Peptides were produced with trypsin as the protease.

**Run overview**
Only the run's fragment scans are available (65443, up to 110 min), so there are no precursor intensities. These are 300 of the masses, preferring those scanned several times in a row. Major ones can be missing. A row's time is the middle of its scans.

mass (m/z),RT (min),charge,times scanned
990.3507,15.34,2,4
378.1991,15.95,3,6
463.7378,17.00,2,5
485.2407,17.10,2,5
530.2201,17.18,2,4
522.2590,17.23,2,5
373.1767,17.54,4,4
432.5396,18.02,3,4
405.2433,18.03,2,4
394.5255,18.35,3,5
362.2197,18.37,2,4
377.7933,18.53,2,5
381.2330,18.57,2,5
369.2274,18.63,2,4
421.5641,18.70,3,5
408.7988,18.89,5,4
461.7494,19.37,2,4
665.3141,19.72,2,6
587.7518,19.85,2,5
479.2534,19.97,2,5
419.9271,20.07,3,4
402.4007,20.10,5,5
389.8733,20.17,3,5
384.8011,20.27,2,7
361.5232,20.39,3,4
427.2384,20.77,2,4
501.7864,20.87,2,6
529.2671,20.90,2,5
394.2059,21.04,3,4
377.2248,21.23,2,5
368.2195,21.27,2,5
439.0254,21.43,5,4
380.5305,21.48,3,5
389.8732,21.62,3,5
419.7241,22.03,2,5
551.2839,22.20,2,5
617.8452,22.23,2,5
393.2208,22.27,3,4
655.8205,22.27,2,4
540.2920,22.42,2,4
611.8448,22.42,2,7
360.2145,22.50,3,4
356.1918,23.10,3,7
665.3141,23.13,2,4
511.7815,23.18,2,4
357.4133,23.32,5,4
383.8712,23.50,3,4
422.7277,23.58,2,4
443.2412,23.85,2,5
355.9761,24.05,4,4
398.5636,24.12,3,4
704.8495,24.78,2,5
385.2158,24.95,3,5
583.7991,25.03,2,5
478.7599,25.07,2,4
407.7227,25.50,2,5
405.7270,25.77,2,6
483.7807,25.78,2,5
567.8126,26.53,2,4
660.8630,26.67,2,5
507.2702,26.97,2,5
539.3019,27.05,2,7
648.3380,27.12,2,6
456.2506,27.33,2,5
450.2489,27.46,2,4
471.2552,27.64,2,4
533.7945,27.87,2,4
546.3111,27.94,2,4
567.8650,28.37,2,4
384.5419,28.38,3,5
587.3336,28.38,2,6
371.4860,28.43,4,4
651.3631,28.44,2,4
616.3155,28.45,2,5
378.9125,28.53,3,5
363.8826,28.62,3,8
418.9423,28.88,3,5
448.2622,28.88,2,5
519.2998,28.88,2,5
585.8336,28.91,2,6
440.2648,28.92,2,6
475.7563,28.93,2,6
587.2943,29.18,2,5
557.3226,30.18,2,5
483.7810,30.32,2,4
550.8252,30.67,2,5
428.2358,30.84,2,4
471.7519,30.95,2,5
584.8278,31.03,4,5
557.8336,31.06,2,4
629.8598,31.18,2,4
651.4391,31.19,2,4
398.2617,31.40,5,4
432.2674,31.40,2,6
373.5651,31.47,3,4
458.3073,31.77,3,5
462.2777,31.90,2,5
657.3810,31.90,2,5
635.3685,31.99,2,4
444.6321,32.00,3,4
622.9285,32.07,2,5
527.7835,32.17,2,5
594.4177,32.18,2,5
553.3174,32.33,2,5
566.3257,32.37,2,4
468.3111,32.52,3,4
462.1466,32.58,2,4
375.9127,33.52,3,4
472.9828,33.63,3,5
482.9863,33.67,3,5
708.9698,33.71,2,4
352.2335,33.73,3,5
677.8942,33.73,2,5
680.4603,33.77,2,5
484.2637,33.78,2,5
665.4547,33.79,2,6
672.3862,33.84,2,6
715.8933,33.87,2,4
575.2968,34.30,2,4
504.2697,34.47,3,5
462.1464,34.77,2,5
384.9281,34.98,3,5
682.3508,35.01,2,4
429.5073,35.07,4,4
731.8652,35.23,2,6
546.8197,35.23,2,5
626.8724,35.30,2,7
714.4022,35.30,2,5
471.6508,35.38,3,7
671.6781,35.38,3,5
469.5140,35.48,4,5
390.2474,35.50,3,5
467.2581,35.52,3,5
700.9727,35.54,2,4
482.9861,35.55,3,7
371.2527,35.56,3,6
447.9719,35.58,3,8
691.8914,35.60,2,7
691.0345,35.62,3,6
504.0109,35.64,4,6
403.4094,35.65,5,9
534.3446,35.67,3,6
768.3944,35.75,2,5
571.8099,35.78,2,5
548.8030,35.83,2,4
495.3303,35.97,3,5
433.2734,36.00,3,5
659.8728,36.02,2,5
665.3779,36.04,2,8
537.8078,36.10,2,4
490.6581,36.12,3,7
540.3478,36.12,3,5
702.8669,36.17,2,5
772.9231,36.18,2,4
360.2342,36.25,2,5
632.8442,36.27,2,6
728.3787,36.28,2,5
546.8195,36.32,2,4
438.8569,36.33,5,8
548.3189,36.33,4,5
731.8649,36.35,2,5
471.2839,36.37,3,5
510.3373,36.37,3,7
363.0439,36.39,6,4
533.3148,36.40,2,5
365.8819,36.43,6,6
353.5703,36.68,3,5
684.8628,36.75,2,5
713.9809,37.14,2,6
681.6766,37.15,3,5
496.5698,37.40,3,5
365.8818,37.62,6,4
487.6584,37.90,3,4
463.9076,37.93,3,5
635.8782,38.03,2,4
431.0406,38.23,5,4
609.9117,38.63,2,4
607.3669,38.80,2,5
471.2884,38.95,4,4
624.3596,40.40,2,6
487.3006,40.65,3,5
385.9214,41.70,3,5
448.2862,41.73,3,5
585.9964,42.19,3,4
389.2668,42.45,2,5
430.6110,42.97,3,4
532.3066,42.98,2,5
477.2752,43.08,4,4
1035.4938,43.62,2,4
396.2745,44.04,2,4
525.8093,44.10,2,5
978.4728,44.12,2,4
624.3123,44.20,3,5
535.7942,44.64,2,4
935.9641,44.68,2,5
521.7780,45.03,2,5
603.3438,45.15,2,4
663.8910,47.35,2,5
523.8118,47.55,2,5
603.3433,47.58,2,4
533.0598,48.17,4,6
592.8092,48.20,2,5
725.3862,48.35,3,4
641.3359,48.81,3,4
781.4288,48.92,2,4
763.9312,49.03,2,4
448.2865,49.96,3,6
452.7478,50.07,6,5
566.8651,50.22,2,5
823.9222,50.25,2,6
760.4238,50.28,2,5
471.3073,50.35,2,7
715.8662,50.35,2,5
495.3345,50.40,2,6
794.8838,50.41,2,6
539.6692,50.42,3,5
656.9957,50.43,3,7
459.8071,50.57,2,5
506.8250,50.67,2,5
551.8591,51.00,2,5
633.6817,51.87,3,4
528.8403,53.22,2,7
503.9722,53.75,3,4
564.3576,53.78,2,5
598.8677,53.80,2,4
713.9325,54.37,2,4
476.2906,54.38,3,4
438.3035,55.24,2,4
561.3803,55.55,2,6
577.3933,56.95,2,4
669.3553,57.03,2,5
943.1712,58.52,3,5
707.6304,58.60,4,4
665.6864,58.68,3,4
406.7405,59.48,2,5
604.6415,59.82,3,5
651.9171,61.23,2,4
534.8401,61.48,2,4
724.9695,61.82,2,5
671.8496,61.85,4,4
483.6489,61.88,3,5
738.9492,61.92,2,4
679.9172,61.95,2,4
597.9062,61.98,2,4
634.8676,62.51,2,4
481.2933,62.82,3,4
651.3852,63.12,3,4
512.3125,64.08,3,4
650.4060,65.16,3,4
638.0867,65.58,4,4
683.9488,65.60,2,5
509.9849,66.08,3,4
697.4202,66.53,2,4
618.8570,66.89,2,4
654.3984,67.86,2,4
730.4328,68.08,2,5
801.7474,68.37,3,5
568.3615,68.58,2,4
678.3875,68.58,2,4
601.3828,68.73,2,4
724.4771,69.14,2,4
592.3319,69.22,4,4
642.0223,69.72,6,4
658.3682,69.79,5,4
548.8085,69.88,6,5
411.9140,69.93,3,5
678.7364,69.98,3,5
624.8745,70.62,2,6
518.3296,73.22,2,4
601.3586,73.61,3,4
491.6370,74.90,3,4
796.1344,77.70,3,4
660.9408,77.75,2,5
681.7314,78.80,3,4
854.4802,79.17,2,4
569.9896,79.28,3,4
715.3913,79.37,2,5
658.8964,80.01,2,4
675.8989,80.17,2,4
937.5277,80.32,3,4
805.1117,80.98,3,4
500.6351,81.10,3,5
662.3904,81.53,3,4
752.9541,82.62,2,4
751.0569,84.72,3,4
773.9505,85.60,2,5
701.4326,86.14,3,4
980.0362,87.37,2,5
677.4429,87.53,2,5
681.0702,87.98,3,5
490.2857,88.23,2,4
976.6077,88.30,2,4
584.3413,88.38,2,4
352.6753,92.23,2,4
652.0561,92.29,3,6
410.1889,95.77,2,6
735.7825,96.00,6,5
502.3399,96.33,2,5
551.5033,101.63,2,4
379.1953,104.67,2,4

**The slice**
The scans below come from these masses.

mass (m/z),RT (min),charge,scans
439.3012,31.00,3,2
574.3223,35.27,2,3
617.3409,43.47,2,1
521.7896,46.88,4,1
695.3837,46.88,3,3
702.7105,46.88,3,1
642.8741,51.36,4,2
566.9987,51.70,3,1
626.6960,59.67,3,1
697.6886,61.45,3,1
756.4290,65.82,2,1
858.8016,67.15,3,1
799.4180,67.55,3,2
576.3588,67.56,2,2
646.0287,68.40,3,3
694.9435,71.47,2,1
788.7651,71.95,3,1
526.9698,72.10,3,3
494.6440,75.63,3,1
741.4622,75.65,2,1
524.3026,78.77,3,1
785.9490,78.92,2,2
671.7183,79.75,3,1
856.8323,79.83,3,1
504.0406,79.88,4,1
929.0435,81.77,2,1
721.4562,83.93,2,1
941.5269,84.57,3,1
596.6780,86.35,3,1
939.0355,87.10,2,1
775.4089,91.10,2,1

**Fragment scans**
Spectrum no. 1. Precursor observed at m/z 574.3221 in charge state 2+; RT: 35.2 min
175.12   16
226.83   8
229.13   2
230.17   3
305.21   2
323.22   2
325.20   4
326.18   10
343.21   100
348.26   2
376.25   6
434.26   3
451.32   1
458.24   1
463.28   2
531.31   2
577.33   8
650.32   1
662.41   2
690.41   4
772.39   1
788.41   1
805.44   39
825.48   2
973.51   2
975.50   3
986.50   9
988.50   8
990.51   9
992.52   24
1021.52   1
ID: (tmtpro)-ASNIDPAR (confidence 99%)
Identified fragments:
m/z 343.21: y3
m/z 805.44: b5
m/z 175.12: y1
m/z 326.18: y3-NH3
m/z 577.33: b3
m/z 376.25: b1
m/z 325.20: y3-H2O
m/z 690.41: b4
m/z 348.26: a1
m/z 463.28: b2
m/z 662.41: a4
m/z 305.21: tag ion
m/z 229.13: y2-NH3
m/z 788.41: b5-NH3
m/z 772.39: y7
m/z 458.24: y4

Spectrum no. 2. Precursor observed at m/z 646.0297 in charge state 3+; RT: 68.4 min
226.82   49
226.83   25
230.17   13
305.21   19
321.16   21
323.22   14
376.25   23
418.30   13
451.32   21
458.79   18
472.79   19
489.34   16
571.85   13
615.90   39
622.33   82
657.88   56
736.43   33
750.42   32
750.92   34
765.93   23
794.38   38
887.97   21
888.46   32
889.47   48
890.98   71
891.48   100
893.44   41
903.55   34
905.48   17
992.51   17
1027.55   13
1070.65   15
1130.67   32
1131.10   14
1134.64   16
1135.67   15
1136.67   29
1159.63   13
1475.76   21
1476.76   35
ID: (tmtpro)-RPLSWVVGDQGVYR (confidence 90%)
Identified fragments:
m/z 622.33: y5
m/z 657.88: b9++
m/z 893.44: y8
m/z 794.38: y7
m/z 1476.76: y13 isotope
m/z 750.92: b11++ isotope
m/z 750.42: b11++
m/z 321.16: y2-NH3
m/z 1475.76: y13
m/z 472.79: b5++
m/z 305.21: tag ion
m/z 992.51: y9
m/z 571.85: b7++

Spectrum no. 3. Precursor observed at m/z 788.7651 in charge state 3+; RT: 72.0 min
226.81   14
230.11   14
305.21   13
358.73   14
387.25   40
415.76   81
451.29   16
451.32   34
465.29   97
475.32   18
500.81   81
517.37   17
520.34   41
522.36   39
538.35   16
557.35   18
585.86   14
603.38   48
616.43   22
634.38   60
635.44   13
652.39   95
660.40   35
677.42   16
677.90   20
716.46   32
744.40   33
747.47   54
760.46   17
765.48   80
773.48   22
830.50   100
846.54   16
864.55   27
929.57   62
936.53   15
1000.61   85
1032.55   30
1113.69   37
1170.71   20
ID: (tmtpro)-IVVEDN(deam)GPGIEGEDLAK(tmtpro) (confidence 80%); alternatively another sequence or form (confidence 20%)
Identified fragments:
m/z 522.36: y2
m/z 1032.55: b7
m/z 616.43: b3
m/z 517.37: b2
m/z 936.53: y6
m/z 635.44: y3
m/z 305.21: tag ion

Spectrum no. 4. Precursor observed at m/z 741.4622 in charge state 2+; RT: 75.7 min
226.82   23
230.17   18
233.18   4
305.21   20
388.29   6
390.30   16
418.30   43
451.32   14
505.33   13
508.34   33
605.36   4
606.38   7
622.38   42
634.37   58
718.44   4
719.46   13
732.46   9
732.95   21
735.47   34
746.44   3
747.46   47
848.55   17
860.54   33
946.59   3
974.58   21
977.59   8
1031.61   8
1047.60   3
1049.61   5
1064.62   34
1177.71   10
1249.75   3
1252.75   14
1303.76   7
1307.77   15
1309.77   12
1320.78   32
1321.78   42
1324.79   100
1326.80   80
ID: (tmtpro)-LSEILNGK(tmtpro) (confidence 99%)
Identified fragments:
m/z 634.37: b3
m/z 747.46: b4
m/z 418.30: b1
m/z 622.38: y3
m/z 1064.62: y7
m/z 735.47: y4
m/z 508.34: y2
m/z 860.54: b5
m/z 732.95: p-NH3++
m/z 974.58: b6
m/z 305.21: tag ion
m/z 848.55: y5
m/z 390.30: a1
m/z 451.32: y1
m/z 505.33: b2
m/z 719.46: a4
m/z 732.46: p-H2O++
m/z 977.59: y6
m/z 1031.61: b7
m/z 606.38: a3
m/z 605.36: y3-NH3
m/z 718.44: y4-NH3
m/z 946.59: a6
m/z 1047.60: y7-NH3

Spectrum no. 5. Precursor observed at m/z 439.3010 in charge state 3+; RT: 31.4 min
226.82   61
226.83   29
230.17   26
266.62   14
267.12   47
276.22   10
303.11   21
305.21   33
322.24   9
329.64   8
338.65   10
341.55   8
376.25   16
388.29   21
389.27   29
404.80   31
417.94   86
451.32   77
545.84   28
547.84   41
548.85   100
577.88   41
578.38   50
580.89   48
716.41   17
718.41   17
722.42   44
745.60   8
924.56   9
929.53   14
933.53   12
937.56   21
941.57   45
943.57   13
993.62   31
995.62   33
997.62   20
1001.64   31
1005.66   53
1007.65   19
ID: no peptide assigned

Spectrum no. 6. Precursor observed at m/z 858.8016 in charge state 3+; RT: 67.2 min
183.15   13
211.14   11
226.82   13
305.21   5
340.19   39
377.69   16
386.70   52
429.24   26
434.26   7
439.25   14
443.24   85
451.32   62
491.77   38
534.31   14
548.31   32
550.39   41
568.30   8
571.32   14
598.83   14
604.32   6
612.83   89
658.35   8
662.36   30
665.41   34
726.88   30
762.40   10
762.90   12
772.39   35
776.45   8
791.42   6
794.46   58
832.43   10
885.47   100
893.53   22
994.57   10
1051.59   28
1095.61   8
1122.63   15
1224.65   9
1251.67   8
ID: (tmtpro)-EHSNLPIEVEAGTVEDVK(tmtpro) (confidence 99%)
Identified fragments:
m/z 885.47: b5
m/z 612.83: b8++
m/z 443.24: b5++
m/z 451.32: y1
m/z 794.46: y4
m/z 386.70: b4++
m/z 550.39: y2
m/z 340.19: int(PIE)
m/z 491.77: b6++
m/z 772.39: b4
m/z 665.41: y3
m/z 548.31: b7++
m/z 662.36: b9++
m/z 726.88: b10++
m/z 1051.59: y7
m/z 893.53: y5
m/z 377.69: b4-H2O++
m/z 1122.63: y8
m/z 571.32: b2
m/z 439.25: int(PIEV)
m/z 183.15: int(LP-CO)
m/z 762.90: b11++ isotope
m/z 211.14: int(LP)
m/z 994.57: y6
m/z 762.40: b11++
m/z 832.43: b13-H2O++
m/z 1224.65: b8
m/z 776.45: y4-H2O
m/z 568.30: int(PIEVE)
m/z 1095.61: b7
m/z 1251.67: y9
m/z 658.35: b3
m/z 434.26: b1
m/z 604.32: b8-NH3++
m/z 305.21: tag ion

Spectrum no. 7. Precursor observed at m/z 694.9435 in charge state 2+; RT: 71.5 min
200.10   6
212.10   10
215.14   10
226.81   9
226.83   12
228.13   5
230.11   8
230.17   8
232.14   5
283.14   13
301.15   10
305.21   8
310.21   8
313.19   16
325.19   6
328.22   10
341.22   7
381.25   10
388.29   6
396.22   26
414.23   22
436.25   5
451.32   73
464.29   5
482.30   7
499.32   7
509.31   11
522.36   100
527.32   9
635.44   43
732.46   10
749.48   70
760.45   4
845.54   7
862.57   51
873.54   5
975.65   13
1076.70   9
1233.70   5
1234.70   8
ID: IAQTLLNLAK(tmtpro) (confidence 99%)
Identified fragments:
m/z 522.36: y2
m/z 451.32: y1
m/z 749.48: y4
m/z 862.57: y5
m/z 635.44: y3
m/z 396.22: b4-H2O
m/z 414.23: b4
m/z 313.19: b3
m/z 283.14: int(AQT-H2O)
m/z 975.65: y6
m/z 509.31: b5-H2O
m/z 328.22: int(TLL)
m/z 215.14: int(TL)
m/z 212.10: int(QT-H2O)
m/z 301.15: int(AQT)
m/z 732.46: y4-NH3
m/z 527.32: b5
m/z 1076.70: y7
m/z 305.21: tag ion
m/z 310.21: int(TLL-H2O)
m/z 230.11: int(QT)
m/z 845.54: y5-NH3
m/z 341.22: int(LLN)
m/z 499.32: a5
m/z 200.10: int(AQ)
m/z 228.13: int(LN)

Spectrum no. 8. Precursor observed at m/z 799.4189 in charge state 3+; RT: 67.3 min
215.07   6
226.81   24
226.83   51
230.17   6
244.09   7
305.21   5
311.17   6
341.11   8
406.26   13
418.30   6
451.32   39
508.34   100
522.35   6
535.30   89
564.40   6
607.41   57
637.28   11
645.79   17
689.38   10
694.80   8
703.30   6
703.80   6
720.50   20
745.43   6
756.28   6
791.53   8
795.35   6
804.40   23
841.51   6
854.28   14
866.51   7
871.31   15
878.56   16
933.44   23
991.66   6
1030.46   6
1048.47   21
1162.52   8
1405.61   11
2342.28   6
ID: (tmtpro)-TEPGDEN(deam)NQDISALVGK(tmtpro) (confidence 99%)
Identified fragments:
m/z 508.34: y2
m/z 535.30: b2
m/z 607.41: y3
m/z 451.32: y1
m/z 804.40: b5
m/z 933.44: b6
m/z 1048.47: b7
m/z 720.50: y4
m/z 878.56: y6
m/z 406.26: b1
m/z 1405.61: b10
m/z 689.38: b4
m/z 1162.52: b8
m/z 791.53: y5
m/z 244.09: int(QD)
m/z 991.66: y7
m/z 1030.46: b7-H2O
m/z 305.21: tag ion

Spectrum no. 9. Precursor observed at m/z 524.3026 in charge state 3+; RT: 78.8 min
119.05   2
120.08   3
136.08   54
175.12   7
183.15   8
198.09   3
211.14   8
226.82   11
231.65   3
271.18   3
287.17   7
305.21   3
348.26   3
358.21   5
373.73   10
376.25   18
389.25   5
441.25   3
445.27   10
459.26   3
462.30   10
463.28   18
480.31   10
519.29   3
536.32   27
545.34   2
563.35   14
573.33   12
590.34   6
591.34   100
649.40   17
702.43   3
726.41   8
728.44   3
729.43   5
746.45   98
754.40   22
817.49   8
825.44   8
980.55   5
ID: (tmtpro)-ASQYAPLFTLR (confidence 99%)
Identified fragments:
m/z 591.34: b3
m/z 746.45: y6
m/z 136.08: immonium Y
m/z 536.32: y4
m/z 754.40: b4
m/z 376.25: b1
m/z 463.28: b2
m/z 649.40: y5
m/z 563.35: a3
m/z 573.33: b3-H2O
m/z 373.73: y6++
m/z 445.27: b2-H2O
m/z 817.49: y7
m/z 211.14: int(PL)
m/z 726.41: a4
m/z 183.15: int(PL-CO)
m/z 825.44: b5
m/z 175.12: y1
m/z 980.55: y8
m/z 389.25: y3
m/z 729.43: y6-NH3
m/z 358.21: int(PLF)
m/z 459.26: int(PLFT)
m/z 348.26: a1
m/z 728.44: y6-H2O
m/z 271.18: y2-NH3
m/z 305.21: tag ion
m/z 120.08: immonium F
m/z 519.29: y4-NH3

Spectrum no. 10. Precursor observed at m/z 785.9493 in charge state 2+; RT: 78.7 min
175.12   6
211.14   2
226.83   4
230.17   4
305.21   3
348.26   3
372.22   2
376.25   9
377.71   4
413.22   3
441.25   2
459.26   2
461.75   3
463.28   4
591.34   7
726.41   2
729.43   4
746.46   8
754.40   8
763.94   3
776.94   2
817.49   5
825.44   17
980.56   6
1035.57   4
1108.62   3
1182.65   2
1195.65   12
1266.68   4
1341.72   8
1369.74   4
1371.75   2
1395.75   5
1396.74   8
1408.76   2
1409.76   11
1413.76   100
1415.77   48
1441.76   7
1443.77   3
Same neutral mass as scan 9, at another charge and at about the same time. Shared peaks include scan 9's b2, b3, b4, b5, y1, y6, y7 and y8.
ID: (tmtpro)-ASQYAPLFTLR (confidence 99%)
Identified fragments:
m/z 825.44: b5
m/z 1195.65: y10
m/z 376.25: b1
m/z 754.40: b4
m/z 746.46: y6
m/z 591.34: b3
m/z 175.12: y1
m/z 980.56: y8
m/z 817.49: y7
m/z 729.43: y6-NH3
m/z 463.28: b2
m/z 1035.57: b7
m/z 1108.62: y9
m/z 348.26: a1
m/z 305.21: tag ion
m/z 776.94: p-H2O++
m/z 726.41: a4
m/z 1182.65: b8
m/z 372.22: y3-NH3
m/z 459.26: int(PLFT)

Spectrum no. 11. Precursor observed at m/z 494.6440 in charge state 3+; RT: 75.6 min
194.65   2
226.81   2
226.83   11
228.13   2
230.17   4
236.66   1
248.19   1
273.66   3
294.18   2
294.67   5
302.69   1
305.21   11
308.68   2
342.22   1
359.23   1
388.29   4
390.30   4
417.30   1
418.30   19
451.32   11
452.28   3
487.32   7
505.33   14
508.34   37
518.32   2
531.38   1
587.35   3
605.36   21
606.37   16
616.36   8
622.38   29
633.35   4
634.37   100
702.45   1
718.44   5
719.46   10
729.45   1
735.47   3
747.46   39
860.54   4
The same neutral mass as scan 4, at another charge and at about the same time. The peaks in common include scan 4's b2, b3, b4, b5, y1, y2, y3 and y4.
ID: (tmtpro)-LSEILNGK(tmtpro) (confidence 99%)
Identified fragments:
m/z 634.37: b3
m/z 747.46: b4
m/z 508.34: y2
m/z 622.38: y3
m/z 605.36: y3-NH3
m/z 418.30: b1
m/z 606.37: a3
m/z 505.33: b2
m/z 305.21: tag ion
m/z 451.32: y1
m/z 719.46: a4
m/z 616.36: b3-H2O
m/z 487.32: b2-H2O
m/z 718.44: y4-NH3
m/z 390.30: a1
m/z 860.54: b5
m/z 735.47: y4
m/z 228.13: int(LN)
m/z 729.45: b4-H2O

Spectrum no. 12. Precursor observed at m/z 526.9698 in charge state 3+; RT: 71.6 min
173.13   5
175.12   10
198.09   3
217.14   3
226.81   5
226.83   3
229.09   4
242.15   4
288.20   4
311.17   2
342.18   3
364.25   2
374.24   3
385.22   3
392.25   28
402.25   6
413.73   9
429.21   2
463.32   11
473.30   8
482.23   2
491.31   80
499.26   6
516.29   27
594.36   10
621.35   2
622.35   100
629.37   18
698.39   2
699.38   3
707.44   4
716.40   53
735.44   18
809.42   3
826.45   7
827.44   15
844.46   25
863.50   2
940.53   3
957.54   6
ID: (tmtpro)-SVMLQSLNNIR (confidence 99%)
Identified fragments:
m/z 622.35: b3
m/z 491.31: b2
m/z 716.40: y6
m/z 392.25: b1
m/z 516.29: y4
m/z 844.46: y7
m/z 735.44: b4
m/z 629.37: y5
m/z 827.44: y7-NH3
m/z 463.32: a2
m/z 175.12: y1
m/z 594.36: a3
m/z 413.73: y7-H2O++
m/z 473.30: b2-H2O
m/z 826.45: y7-H2O
m/z 499.26: y4-NH3
m/z 402.25: y3
m/z 957.54: y8
m/z 288.20: y2
m/z 242.15: int(LQ)
m/z 229.09: int(NN)
m/z 707.44: a4
m/z 699.38: y6-NH3
m/z 342.18: int(LNN)
m/z 385.22: y3-NH3
m/z 429.21: int(SLNN)
m/z 364.25: a1
m/z 863.50: b5
m/z 698.39: y6-H2O

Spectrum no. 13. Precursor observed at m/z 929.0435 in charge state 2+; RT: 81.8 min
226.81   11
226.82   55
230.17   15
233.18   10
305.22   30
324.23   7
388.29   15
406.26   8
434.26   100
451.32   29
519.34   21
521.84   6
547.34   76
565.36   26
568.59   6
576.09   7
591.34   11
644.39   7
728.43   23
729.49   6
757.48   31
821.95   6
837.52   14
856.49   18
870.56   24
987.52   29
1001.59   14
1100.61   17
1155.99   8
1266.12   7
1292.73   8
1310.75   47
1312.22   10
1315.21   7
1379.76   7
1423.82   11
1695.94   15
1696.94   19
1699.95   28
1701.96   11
ID: (tmtpro)-EIPLIMQYNK(tmtpro) (confidence 99%)
Identified fragments:
m/z 434.26: b1
m/z 547.34: b2
m/z 1310.75: y8
m/z 757.48: b4
m/z 305.22: tag ion
m/z 987.52: y5
m/z 451.32: y1
m/z 565.36: y2
m/z 870.56: b5
m/z 728.43: y3
m/z 519.34: a2
m/z 856.49: y4
m/z 1100.61: y6
m/z 1001.59: b6
m/z 1423.82: y9
m/z 1292.73: b8
m/z 406.26: a1
m/z 324.23: int(IPL)
m/z 644.39: b3
m/z 729.49: a4

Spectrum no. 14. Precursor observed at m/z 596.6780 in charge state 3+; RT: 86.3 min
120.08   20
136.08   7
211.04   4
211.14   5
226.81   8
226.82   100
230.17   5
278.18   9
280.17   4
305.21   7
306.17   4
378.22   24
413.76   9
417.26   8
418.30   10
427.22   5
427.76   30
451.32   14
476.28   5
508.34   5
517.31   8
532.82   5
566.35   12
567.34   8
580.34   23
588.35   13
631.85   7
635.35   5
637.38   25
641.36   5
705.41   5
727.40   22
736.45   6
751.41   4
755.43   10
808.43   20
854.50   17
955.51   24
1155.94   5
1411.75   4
ID: (tmtpro)-FGAFLDPVADK(tmtpro) (confidence 99%)
Identified fragments:
m/z 637.38: y3
m/z 955.51: b6
m/z 580.34: b3
m/z 727.40: b4
m/z 120.08: immonium F
m/z 451.32: y1
m/z 566.35: y2
m/z 417.26: y5++
m/z 305.21: tag ion
m/z 631.85: y9-NH3++
m/z 736.45: y4

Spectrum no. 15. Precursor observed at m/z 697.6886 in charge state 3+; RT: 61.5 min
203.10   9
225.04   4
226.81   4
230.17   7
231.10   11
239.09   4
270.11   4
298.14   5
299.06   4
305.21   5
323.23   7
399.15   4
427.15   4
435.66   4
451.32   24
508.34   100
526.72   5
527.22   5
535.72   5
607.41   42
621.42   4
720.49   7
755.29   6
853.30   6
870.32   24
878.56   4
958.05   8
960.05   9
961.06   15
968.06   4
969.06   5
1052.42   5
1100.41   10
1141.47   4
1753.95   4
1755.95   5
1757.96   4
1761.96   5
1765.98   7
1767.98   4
Against scan 8, this peptide measures about 305.19 Da lighter. The peaks in common include scan 8's y1, y2, y3, y4 and y6. Shifted by that mass: scan 8's b10 to 1100.41.
ID: TEPGDENNQDISALVGK(tmtpro) (confidence 90%)
Identified fragments:
m/z 508.34: y2
m/z 607.41: y3
m/z 451.32: y1
m/z 231.10: b2
m/z 1100.41: b10
m/z 203.10: a2
m/z 720.49: y4
m/z 305.21: tag ion
m/z 270.11: int(PGD)
m/z 399.15: int(EPGD)
m/z 878.56: y6

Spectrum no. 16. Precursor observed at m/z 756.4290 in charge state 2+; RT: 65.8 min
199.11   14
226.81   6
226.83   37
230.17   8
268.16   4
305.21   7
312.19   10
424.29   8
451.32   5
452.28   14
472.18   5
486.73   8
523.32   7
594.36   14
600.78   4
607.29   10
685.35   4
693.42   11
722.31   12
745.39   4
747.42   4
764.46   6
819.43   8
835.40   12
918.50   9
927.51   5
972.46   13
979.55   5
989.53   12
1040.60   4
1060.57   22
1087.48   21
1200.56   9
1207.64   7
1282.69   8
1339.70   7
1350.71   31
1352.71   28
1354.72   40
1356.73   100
ID: (tmtpro)-FAAVATNLSTGR (confidence 99%)
Identified fragments:
m/z 1060.57: y11
m/z 594.36: b3
m/z 452.28: b1
m/z 989.53: y10
m/z 693.42: b4
m/z 918.50: y9
m/z 819.43: y8
m/z 424.29: a1
m/z 305.21: tag ion
m/z 523.32: b2
m/z 764.46: b5
m/z 979.55: b7
m/z 747.42: p-H2O++

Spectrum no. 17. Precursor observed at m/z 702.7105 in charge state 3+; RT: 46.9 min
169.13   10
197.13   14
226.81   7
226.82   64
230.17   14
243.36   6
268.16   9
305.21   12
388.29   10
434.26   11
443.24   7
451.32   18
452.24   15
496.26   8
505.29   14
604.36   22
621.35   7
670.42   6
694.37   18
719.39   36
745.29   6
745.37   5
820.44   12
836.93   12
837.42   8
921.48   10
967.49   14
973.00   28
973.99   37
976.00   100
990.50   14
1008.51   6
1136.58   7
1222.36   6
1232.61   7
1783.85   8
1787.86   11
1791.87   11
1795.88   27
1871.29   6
ID: (tmtpro)-EAVDTTSQPVATEK(tmtpro) with a sodium ion in place of a proton (+21.982 Da) (unlocalised) (confidence 90%)
Identified fragments:
m/z 719.39: b4
m/z 604.36: b3
m/z 694.37: y10++
m/z 451.32: y1
m/z 505.29: b2
m/z 990.50: b7-H2O
m/z 820.44: b5
m/z 305.21: tag ion
m/z 836.93: y13++
m/z 434.26: b1
m/z 921.48: b6
m/z 268.16: int(PVA)
m/z 1136.58: b8
m/z 1008.51: b7

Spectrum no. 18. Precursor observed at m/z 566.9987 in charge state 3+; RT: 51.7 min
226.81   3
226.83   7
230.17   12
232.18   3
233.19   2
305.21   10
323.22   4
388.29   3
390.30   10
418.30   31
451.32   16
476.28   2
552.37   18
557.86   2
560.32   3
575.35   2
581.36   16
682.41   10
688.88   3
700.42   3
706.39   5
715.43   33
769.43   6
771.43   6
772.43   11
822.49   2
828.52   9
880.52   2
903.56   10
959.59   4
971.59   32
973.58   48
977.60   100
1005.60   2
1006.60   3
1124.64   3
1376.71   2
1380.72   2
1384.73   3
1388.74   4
ID: no confident match

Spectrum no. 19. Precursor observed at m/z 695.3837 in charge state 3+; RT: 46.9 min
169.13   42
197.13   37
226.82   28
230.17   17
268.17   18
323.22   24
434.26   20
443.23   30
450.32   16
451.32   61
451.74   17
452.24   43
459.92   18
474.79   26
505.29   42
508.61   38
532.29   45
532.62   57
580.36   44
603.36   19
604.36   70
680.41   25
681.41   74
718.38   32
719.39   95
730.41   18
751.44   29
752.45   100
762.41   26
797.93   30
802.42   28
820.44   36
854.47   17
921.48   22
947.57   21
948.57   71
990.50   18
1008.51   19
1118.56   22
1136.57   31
Relative to scan 17, this peptide measures about 21.98 Da lighter. Shared peaks include scan 17's b2, b3, b4, b5, b6, b7, b8 and y1.
ID: (tmtpro)-EAVDTTSQPVATEK(tmtpro) (confidence 99%)
Identified fragments:
m/z 752.45: y4
m/z 719.39: b4
m/z 681.41: y3
m/z 948.57: y6
m/z 604.36: b3
m/z 451.32: y1
m/z 580.36: y2
m/z 505.29: b2
m/z 169.13: int(PV-CO)
m/z 197.13: int(PV)
m/z 820.44: b5
m/z 1136.57: b8
m/z 802.42: b5-H2O
m/z 474.79: y6++
m/z 921.48: b6
m/z 1118.56: b8-H2O
m/z 434.26: b1
m/z 1008.51: b7
m/z 990.50: b7-H2O
m/z 268.17: int(PVA)

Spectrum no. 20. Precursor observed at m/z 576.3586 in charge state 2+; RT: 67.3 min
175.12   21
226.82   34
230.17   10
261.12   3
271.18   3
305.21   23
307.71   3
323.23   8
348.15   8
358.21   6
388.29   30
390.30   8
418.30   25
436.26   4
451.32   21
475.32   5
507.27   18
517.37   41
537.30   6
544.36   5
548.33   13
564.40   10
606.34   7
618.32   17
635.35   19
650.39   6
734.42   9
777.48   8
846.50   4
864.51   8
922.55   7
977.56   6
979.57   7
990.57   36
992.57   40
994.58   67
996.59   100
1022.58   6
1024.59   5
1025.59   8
ID: (tmtpro)-LVPYSLR (confidence 85%); alternatively another sequence or form (confidence 15%)
Identified fragments:
m/z 517.37: b2
m/z 418.30: b1
m/z 305.21: tag ion
m/z 175.12: y1
m/z 635.35: y5
m/z 618.32: y5-NH3
m/z 734.42: y6
m/z 348.15: int(PYS)
m/z 864.51: b5
m/z 390.30: a1
m/z 777.48: b4
m/z 358.21: y3-NH3
m/z 846.50: b5-H2O
m/z 271.18: y2-NH3

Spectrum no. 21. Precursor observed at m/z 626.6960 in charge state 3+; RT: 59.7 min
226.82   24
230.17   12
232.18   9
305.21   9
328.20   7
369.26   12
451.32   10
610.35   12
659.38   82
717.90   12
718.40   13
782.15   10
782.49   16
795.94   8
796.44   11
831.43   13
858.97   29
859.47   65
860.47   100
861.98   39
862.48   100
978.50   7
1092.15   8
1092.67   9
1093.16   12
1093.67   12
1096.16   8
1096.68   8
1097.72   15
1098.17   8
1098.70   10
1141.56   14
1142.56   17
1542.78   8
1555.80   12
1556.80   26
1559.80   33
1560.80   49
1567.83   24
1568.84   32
ID: (tmtpro)-K(tmtpro)YFGDGTGVGLR (confidence 99%)
Identified fragments:
m/z 659.38: y7
m/z 1142.56: y11 isotope
m/z 1141.56: y11
m/z 831.43: y9
m/z 718.40: b8++ isotope
m/z 717.90: b8++
m/z 369.26: b1++
m/z 610.35: b5++
m/z 796.44: b10++ isotope
m/z 305.21: tag ion
m/z 795.94: b10++
m/z 978.50: y10
m/z 328.20: y3-NH3

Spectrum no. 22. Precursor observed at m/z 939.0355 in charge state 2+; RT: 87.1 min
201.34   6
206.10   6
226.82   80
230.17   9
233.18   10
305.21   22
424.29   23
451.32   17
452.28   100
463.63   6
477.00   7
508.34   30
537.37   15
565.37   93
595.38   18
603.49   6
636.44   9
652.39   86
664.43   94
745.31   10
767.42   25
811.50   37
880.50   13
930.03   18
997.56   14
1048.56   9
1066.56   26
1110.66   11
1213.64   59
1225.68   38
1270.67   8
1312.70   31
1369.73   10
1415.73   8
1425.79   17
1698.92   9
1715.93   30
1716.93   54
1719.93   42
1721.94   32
ID: (tmtpro)-FIVFEGLDGSGK(tmtpro) (confidence 90%); alternatively (tmtpro)-FLVFEGLDGSGK(tmtpro) (confidence 5%)
The sequence fits with Ile and with Leu.
Identified fragments under the best match:
m/z 452.28: b1
m/z 664.43: b3
m/z 565.37: b2
m/z 652.39: y4
m/z 1213.64: y9
m/z 1225.68: b8
m/z 811.50: b4
m/z 1312.70: y10
m/z 508.34: y2
m/z 1066.56: y8
m/z 767.42: y5
m/z 424.29: a1
m/z 305.21: tag ion
m/z 930.03: p-H2O++
m/z 595.38: y3
m/z 451.32: y1
m/z 1425.79: y11
m/z 537.37: a2
m/z 997.56: b6
m/z 880.50: y6
m/z 1110.66: b7
m/z 1369.73: b10
m/z 1048.56: y8-H2O
m/z 636.44: a3

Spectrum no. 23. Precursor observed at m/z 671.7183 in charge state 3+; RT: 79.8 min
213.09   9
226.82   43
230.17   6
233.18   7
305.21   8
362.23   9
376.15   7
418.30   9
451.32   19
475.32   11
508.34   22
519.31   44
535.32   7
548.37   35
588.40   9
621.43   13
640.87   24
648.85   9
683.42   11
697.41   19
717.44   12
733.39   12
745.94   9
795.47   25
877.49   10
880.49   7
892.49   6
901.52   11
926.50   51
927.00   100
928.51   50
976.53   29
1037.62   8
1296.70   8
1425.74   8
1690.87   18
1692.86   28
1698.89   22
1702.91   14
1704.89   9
ID: (tmtpro)-GLLESGDWFRPK(tmtpro) (confidence 99%)
Identified fragments:
m/z 519.31: y5++
m/z 548.37: y2
m/z 976.53: b7
m/z 451.32: y1
m/z 717.44: b4
m/z 733.39: b10++
m/z 475.32: b2
m/z 588.40: b3
m/z 362.23: b1
m/z 648.85: y8++
m/z 305.21: tag ion
m/z 1425.74: y9
m/z 1296.70: y8
m/z 1037.62: y5

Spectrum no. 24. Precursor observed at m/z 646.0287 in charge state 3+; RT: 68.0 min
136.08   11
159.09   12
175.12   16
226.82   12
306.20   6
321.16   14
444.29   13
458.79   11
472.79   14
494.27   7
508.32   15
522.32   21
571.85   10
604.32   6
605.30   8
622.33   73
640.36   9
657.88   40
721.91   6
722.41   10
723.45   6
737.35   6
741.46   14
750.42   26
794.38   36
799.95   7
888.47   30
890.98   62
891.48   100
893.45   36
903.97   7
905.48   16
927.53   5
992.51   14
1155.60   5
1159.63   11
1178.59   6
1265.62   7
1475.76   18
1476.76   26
The same precursor as scan 2 and at about the same time. Recurring here: that scan's b7++, b9++, b11++, y5, y7, y8, y9 and y13.
ID: (tmtpro)-RPLSWVVGDQGVYR (confidence 99%)
Identified fragments:
m/z 622.33: y5
m/z 657.88: b9++
m/z 794.38: y7
m/z 893.45: y8
m/z 750.42: b11++
m/z 1476.76: y13 isotope
m/z 522.32: b6++
m/z 1475.76: y13
m/z 175.12: y1
m/z 321.16: y2-NH3
m/z 741.46: b4-NH3
m/z 992.51: y9
m/z 472.79: b5++
m/z 159.09: immonium W
m/z 136.08: immonium Y
m/z 571.85: b7++
m/z 722.41: b10++ isotope
m/z 605.30: y5-NH3
m/z 494.27: y4
m/z 799.95: b12++
m/z 1265.62: y11
m/z 737.35: y6
m/z 1178.59: y10
m/z 721.91: b10++
m/z 927.53: b5-NH3

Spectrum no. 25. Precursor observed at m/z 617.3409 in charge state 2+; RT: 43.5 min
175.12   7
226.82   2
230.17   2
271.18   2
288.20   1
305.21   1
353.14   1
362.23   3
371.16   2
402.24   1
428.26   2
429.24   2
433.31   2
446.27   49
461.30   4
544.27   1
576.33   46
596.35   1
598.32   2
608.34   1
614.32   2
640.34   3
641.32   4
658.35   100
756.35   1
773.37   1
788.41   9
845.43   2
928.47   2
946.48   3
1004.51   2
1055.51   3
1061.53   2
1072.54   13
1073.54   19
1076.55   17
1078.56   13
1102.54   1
ID: (tmtpro)-GVDPDGTLR (confidence 99%)
Identified fragments:
m/z 658.35: y6
m/z 446.27: y4
m/z 576.33: b3
m/z 788.41: b5
m/z 175.12: y1
m/z 641.32: y6-NH3
m/z 461.30: b2
m/z 362.23: b1
m/z 640.34: y6-H2O
m/z 946.48: b7
m/z 271.18: y2-NH3
m/z 845.43: b6
m/z 928.47: b7-H2O
m/z 429.24: y4-NH3
m/z 428.26: y4-H2O
m/z 371.16: int(PDGT)
m/z 433.31: a2
m/z 608.34: p-H2O++
m/z 288.20: y2
m/z 544.27: y5-NH3
m/z 756.35: y7-NH3
m/z 305.21: tag ion
m/z 773.37: y7

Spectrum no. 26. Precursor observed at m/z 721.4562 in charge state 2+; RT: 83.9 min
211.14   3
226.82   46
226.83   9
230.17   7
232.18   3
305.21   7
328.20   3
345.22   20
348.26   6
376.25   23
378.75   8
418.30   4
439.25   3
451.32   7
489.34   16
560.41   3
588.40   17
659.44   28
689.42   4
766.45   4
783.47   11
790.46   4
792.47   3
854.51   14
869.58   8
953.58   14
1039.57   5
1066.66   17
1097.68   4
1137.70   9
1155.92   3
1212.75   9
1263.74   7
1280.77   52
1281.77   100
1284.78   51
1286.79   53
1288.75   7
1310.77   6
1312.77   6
ID: (tmtpro)-ALVAPLVEGLR (confidence 99%)
Identified fragments:
m/z 659.44: b4
m/z 376.25: b1
m/z 345.22: y3
m/z 1066.66: y10
m/z 588.40: b3
m/z 489.34: b2
m/z 854.51: y8
m/z 953.58: y9
m/z 783.47: y7
m/z 869.58: b6
m/z 305.21: tag ion
m/z 348.26: a1
m/z 766.45: y7-NH3
m/z 1097.68: b8
m/z 560.41: a3
m/z 439.25: int(PLVE)
m/z 328.20: y3-NH3

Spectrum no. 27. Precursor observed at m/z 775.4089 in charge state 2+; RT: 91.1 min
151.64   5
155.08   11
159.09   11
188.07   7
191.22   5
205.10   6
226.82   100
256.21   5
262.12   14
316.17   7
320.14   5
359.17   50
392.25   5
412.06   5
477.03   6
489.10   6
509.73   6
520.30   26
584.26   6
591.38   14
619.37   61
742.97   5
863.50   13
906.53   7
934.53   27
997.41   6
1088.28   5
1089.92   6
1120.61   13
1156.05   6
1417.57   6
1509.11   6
ID: (tmtpro)-SQVPFAWAPGW (confidence 99%)
Identified fragments:
m/z 619.37: b3
m/z 359.17: y3
m/z 934.53: b6
m/z 520.30: b2
m/z 262.12: y2
m/z 591.38: a3
m/z 1120.61: b7
m/z 863.50: b5
m/z 159.09: immonium W
m/z 155.08: int(PG)
m/z 906.53: a6
m/z 316.17: int(PFA)
m/z 205.10: y1
m/z 392.25: b1

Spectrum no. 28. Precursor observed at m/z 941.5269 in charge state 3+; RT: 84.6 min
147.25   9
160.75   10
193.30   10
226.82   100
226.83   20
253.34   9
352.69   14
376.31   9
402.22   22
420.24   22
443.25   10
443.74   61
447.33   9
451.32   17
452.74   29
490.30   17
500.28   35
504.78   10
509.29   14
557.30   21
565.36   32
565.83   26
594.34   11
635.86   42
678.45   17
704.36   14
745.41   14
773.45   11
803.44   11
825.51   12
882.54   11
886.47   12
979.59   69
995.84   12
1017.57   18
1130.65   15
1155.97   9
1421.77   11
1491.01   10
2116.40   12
ID: (tmtpro)-N(deam)HFVTILGTIQGEQPGFINK(tmtpro) (confidence 99%)
Identified fragments:
m/z 979.59: y6
m/z 443.74: b5-H2O++
m/z 635.86: b9-H2O++
m/z 500.28: b6-H2O++
m/z 565.36: y2
m/z 452.74: b5++
m/z 565.83: b7++
m/z 420.24: b1
m/z 402.22: b4++
m/z 557.30: b2
m/z 1017.57: b6
m/z 490.30: y6++
m/z 451.32: y1
m/z 678.45: y3
m/z 1130.65: b7
m/z 509.29: b6++
m/z 704.36: b3
m/z 352.69: b3++
m/z 825.51: y4
m/z 886.47: b5-H2O
m/z 803.44: b4
m/z 1421.77: y10
m/z 594.34: b8++
m/z 882.54: y5

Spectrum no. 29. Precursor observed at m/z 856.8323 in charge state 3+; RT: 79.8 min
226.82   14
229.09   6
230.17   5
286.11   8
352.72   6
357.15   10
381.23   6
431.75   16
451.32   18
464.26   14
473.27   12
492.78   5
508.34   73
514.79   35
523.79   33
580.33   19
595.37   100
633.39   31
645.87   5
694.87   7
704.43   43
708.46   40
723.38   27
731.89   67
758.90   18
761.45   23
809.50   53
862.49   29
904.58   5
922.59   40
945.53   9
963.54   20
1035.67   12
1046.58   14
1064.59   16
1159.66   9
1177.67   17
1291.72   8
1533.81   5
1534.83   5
ID: (tmtpro)-GGTLAGTTTLNNGAILTLSGK(tmtpro) (confidence 99%)
Identified fragments:
m/z 595.37: y3
m/z 508.34: y2
m/z 809.50: y5
m/z 704.43: b5
m/z 922.59: y6
m/z 708.46: y4
m/z 633.39: b4
m/z 862.49: b7
m/z 761.45: b6
m/z 963.54: b8
m/z 451.32: y1
m/z 1177.67: b10
m/z 1064.59: b9
m/z 1046.58: b9-H2O
m/z 1035.67: y7
m/z 357.15: int(NNGA)
m/z 945.53: b8-H2O
m/z 1159.66: b10-H2O
m/z 286.11: int(NNG)
m/z 1291.72: b11
m/z 229.09: int(NN)
m/z 904.58: y6-H2O
m/z 1534.83: b14 isotope
m/z 1533.81: b14

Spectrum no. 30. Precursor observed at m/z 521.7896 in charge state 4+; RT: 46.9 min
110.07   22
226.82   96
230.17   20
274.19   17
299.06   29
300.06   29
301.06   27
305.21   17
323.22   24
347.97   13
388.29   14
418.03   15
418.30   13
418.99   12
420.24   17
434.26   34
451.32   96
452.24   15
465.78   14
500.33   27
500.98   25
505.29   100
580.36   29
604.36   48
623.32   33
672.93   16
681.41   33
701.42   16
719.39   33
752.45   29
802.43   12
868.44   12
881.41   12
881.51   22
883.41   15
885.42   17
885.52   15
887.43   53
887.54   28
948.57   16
The same neutral mass as scan 19, in a different charge state and at about the same time. Shared peaks include that scan's b2, b3, b4, y1, y2, y3, y4 and y6.
ID: (tmtpro)-EAVDTTSQPVATEK(tmtpro) (confidence 99%)
Identified fragments:
m/z 505.29: b2
m/z 451.32: y1
m/z 604.36: b3
m/z 434.26: b1
m/z 719.39: b4
m/z 681.41: y3
m/z 752.45: y4
m/z 580.36: y2
m/z 305.21: tag ion
m/z 948.57: y6
m/z 465.78: y6-H2O++
m/z 802.43: b5-H2O

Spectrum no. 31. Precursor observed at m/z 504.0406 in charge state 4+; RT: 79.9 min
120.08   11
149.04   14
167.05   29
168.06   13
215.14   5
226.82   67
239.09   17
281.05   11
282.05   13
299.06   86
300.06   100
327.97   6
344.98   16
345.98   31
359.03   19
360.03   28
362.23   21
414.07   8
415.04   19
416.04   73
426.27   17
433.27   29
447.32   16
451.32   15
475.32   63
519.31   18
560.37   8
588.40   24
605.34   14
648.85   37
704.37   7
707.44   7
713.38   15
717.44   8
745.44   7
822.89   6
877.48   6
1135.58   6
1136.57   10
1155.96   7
Same neutral mass as scan 23, in a different charge state and at about the same time. Recurring here: that scan's b1, b2, b3, b4, y1, y5++ and y8++.
ID: (tmtpro)-GLLESGDWFRPK(tmtpro) (confidence 99%)
Identified fragments:
m/z 475.32: b2
m/z 648.85: y8++
m/z 588.40: b3
m/z 362.23: b1
m/z 519.31: y5++
m/z 426.27: y4++
m/z 447.32: a2
m/z 713.38: y9++
m/z 451.32: y1
m/z 605.34: y7++
m/z 120.08: immonium F
m/z 717.44: b4
m/z 704.37: y9-H2O++

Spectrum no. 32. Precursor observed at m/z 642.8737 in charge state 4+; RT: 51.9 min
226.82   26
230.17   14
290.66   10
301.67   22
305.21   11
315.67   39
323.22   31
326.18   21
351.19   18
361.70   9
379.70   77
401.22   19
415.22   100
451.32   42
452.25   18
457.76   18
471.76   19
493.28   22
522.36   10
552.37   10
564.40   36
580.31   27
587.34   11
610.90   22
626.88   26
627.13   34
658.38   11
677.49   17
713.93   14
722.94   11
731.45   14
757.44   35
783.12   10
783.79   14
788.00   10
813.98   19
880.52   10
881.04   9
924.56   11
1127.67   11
ID: (tmtpro)-MGHAGAIISGGK(tmtpro)GTAEAK(tmtpro) (confidence 99%)
Identified fragments:
m/z 415.22: b6++
m/z 379.70: b5++
m/z 451.32: y1
m/z 315.67: b3++
m/z 757.44: y10++
m/z 493.28: b2
m/z 471.76: b7++
m/z 813.98: y11++
m/z 351.19: b4++
m/z 713.93: y9++
m/z 305.21: tag ion
m/z 522.36: y2

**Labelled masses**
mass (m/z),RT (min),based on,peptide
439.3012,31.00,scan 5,unlabelled
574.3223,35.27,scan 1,(tmtpro)-ASNIDPAR
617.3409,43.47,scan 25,(tmtpro)-GVDPDGTLR
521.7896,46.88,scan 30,(tmtpro)-EAVDTTSQPVATEK(tmtpro)
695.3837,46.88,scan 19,(tmtpro)-EAVDTTSQPVATEK(tmtpro)
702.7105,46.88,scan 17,"(tmtpro)-EAVDTTSQPVATEK(tmtpro), carrying a sodium ion in place of a proton (+21.982 Da) at an undetermined site"
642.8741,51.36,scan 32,(tmtpro)-MGHAGAIISGGK(tmtpro)GTAEAK(tmtpro)
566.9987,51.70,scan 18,unlabelled
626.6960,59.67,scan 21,(tmtpro)-K(tmtpro)YFGDGTGVGLR
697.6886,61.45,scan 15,TEPGDENNQDISALVGK(tmtpro)
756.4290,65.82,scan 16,(tmtpro)-FAAVATNLSTGR
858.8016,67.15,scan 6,(tmtpro)-EHSNLPIEVEAGTVEDVK(tmtpro)
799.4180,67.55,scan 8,(tmtpro)-TEPGDEN(deam)NQDISALVGK(tmtpro)
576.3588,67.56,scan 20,(tmtpro)-LVPYSLR
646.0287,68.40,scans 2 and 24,(tmtpro)-RPLSWVVGDQGVYR
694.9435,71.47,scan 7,IAQTLLNLAK(tmtpro)
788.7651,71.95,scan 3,(tmtpro)-IVVEDN(deam)GPGIEGEDLAK(tmtpro) (uncertain)
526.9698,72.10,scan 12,(tmtpro)-SVMLQSLNNIR
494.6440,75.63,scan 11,(tmtpro)-LSEILNGK(tmtpro)
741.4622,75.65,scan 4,(tmtpro)-LSEILNGK(tmtpro)
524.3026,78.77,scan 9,(tmtpro)-ASQYAPLFTLR
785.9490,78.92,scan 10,(tmtpro)-ASQYAPLFTLR
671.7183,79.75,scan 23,(tmtpro)-GLLESGDWFRPK(tmtpro)
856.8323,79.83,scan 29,(tmtpro)-GGTLAGTTTLNNGAILTLSGK(tmtpro)
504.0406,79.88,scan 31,(tmtpro)-GLLESGDWFRPK(tmtpro)
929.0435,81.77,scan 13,(tmtpro)-EIPLIMQYNK(tmtpro)
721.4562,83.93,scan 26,(tmtpro)-ALVAPLVEGLR
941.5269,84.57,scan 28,(tmtpro)-N(deam)HFVTILGTIQGEQPGFINK(tmtpro)
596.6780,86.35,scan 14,(tmtpro)-FGAFLDPVADK(tmtpro)
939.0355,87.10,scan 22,(tmtpro)-FIVFEGLDGSGK(tmtpro)
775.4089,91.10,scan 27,(tmtpro)-SQVPFAWAPGW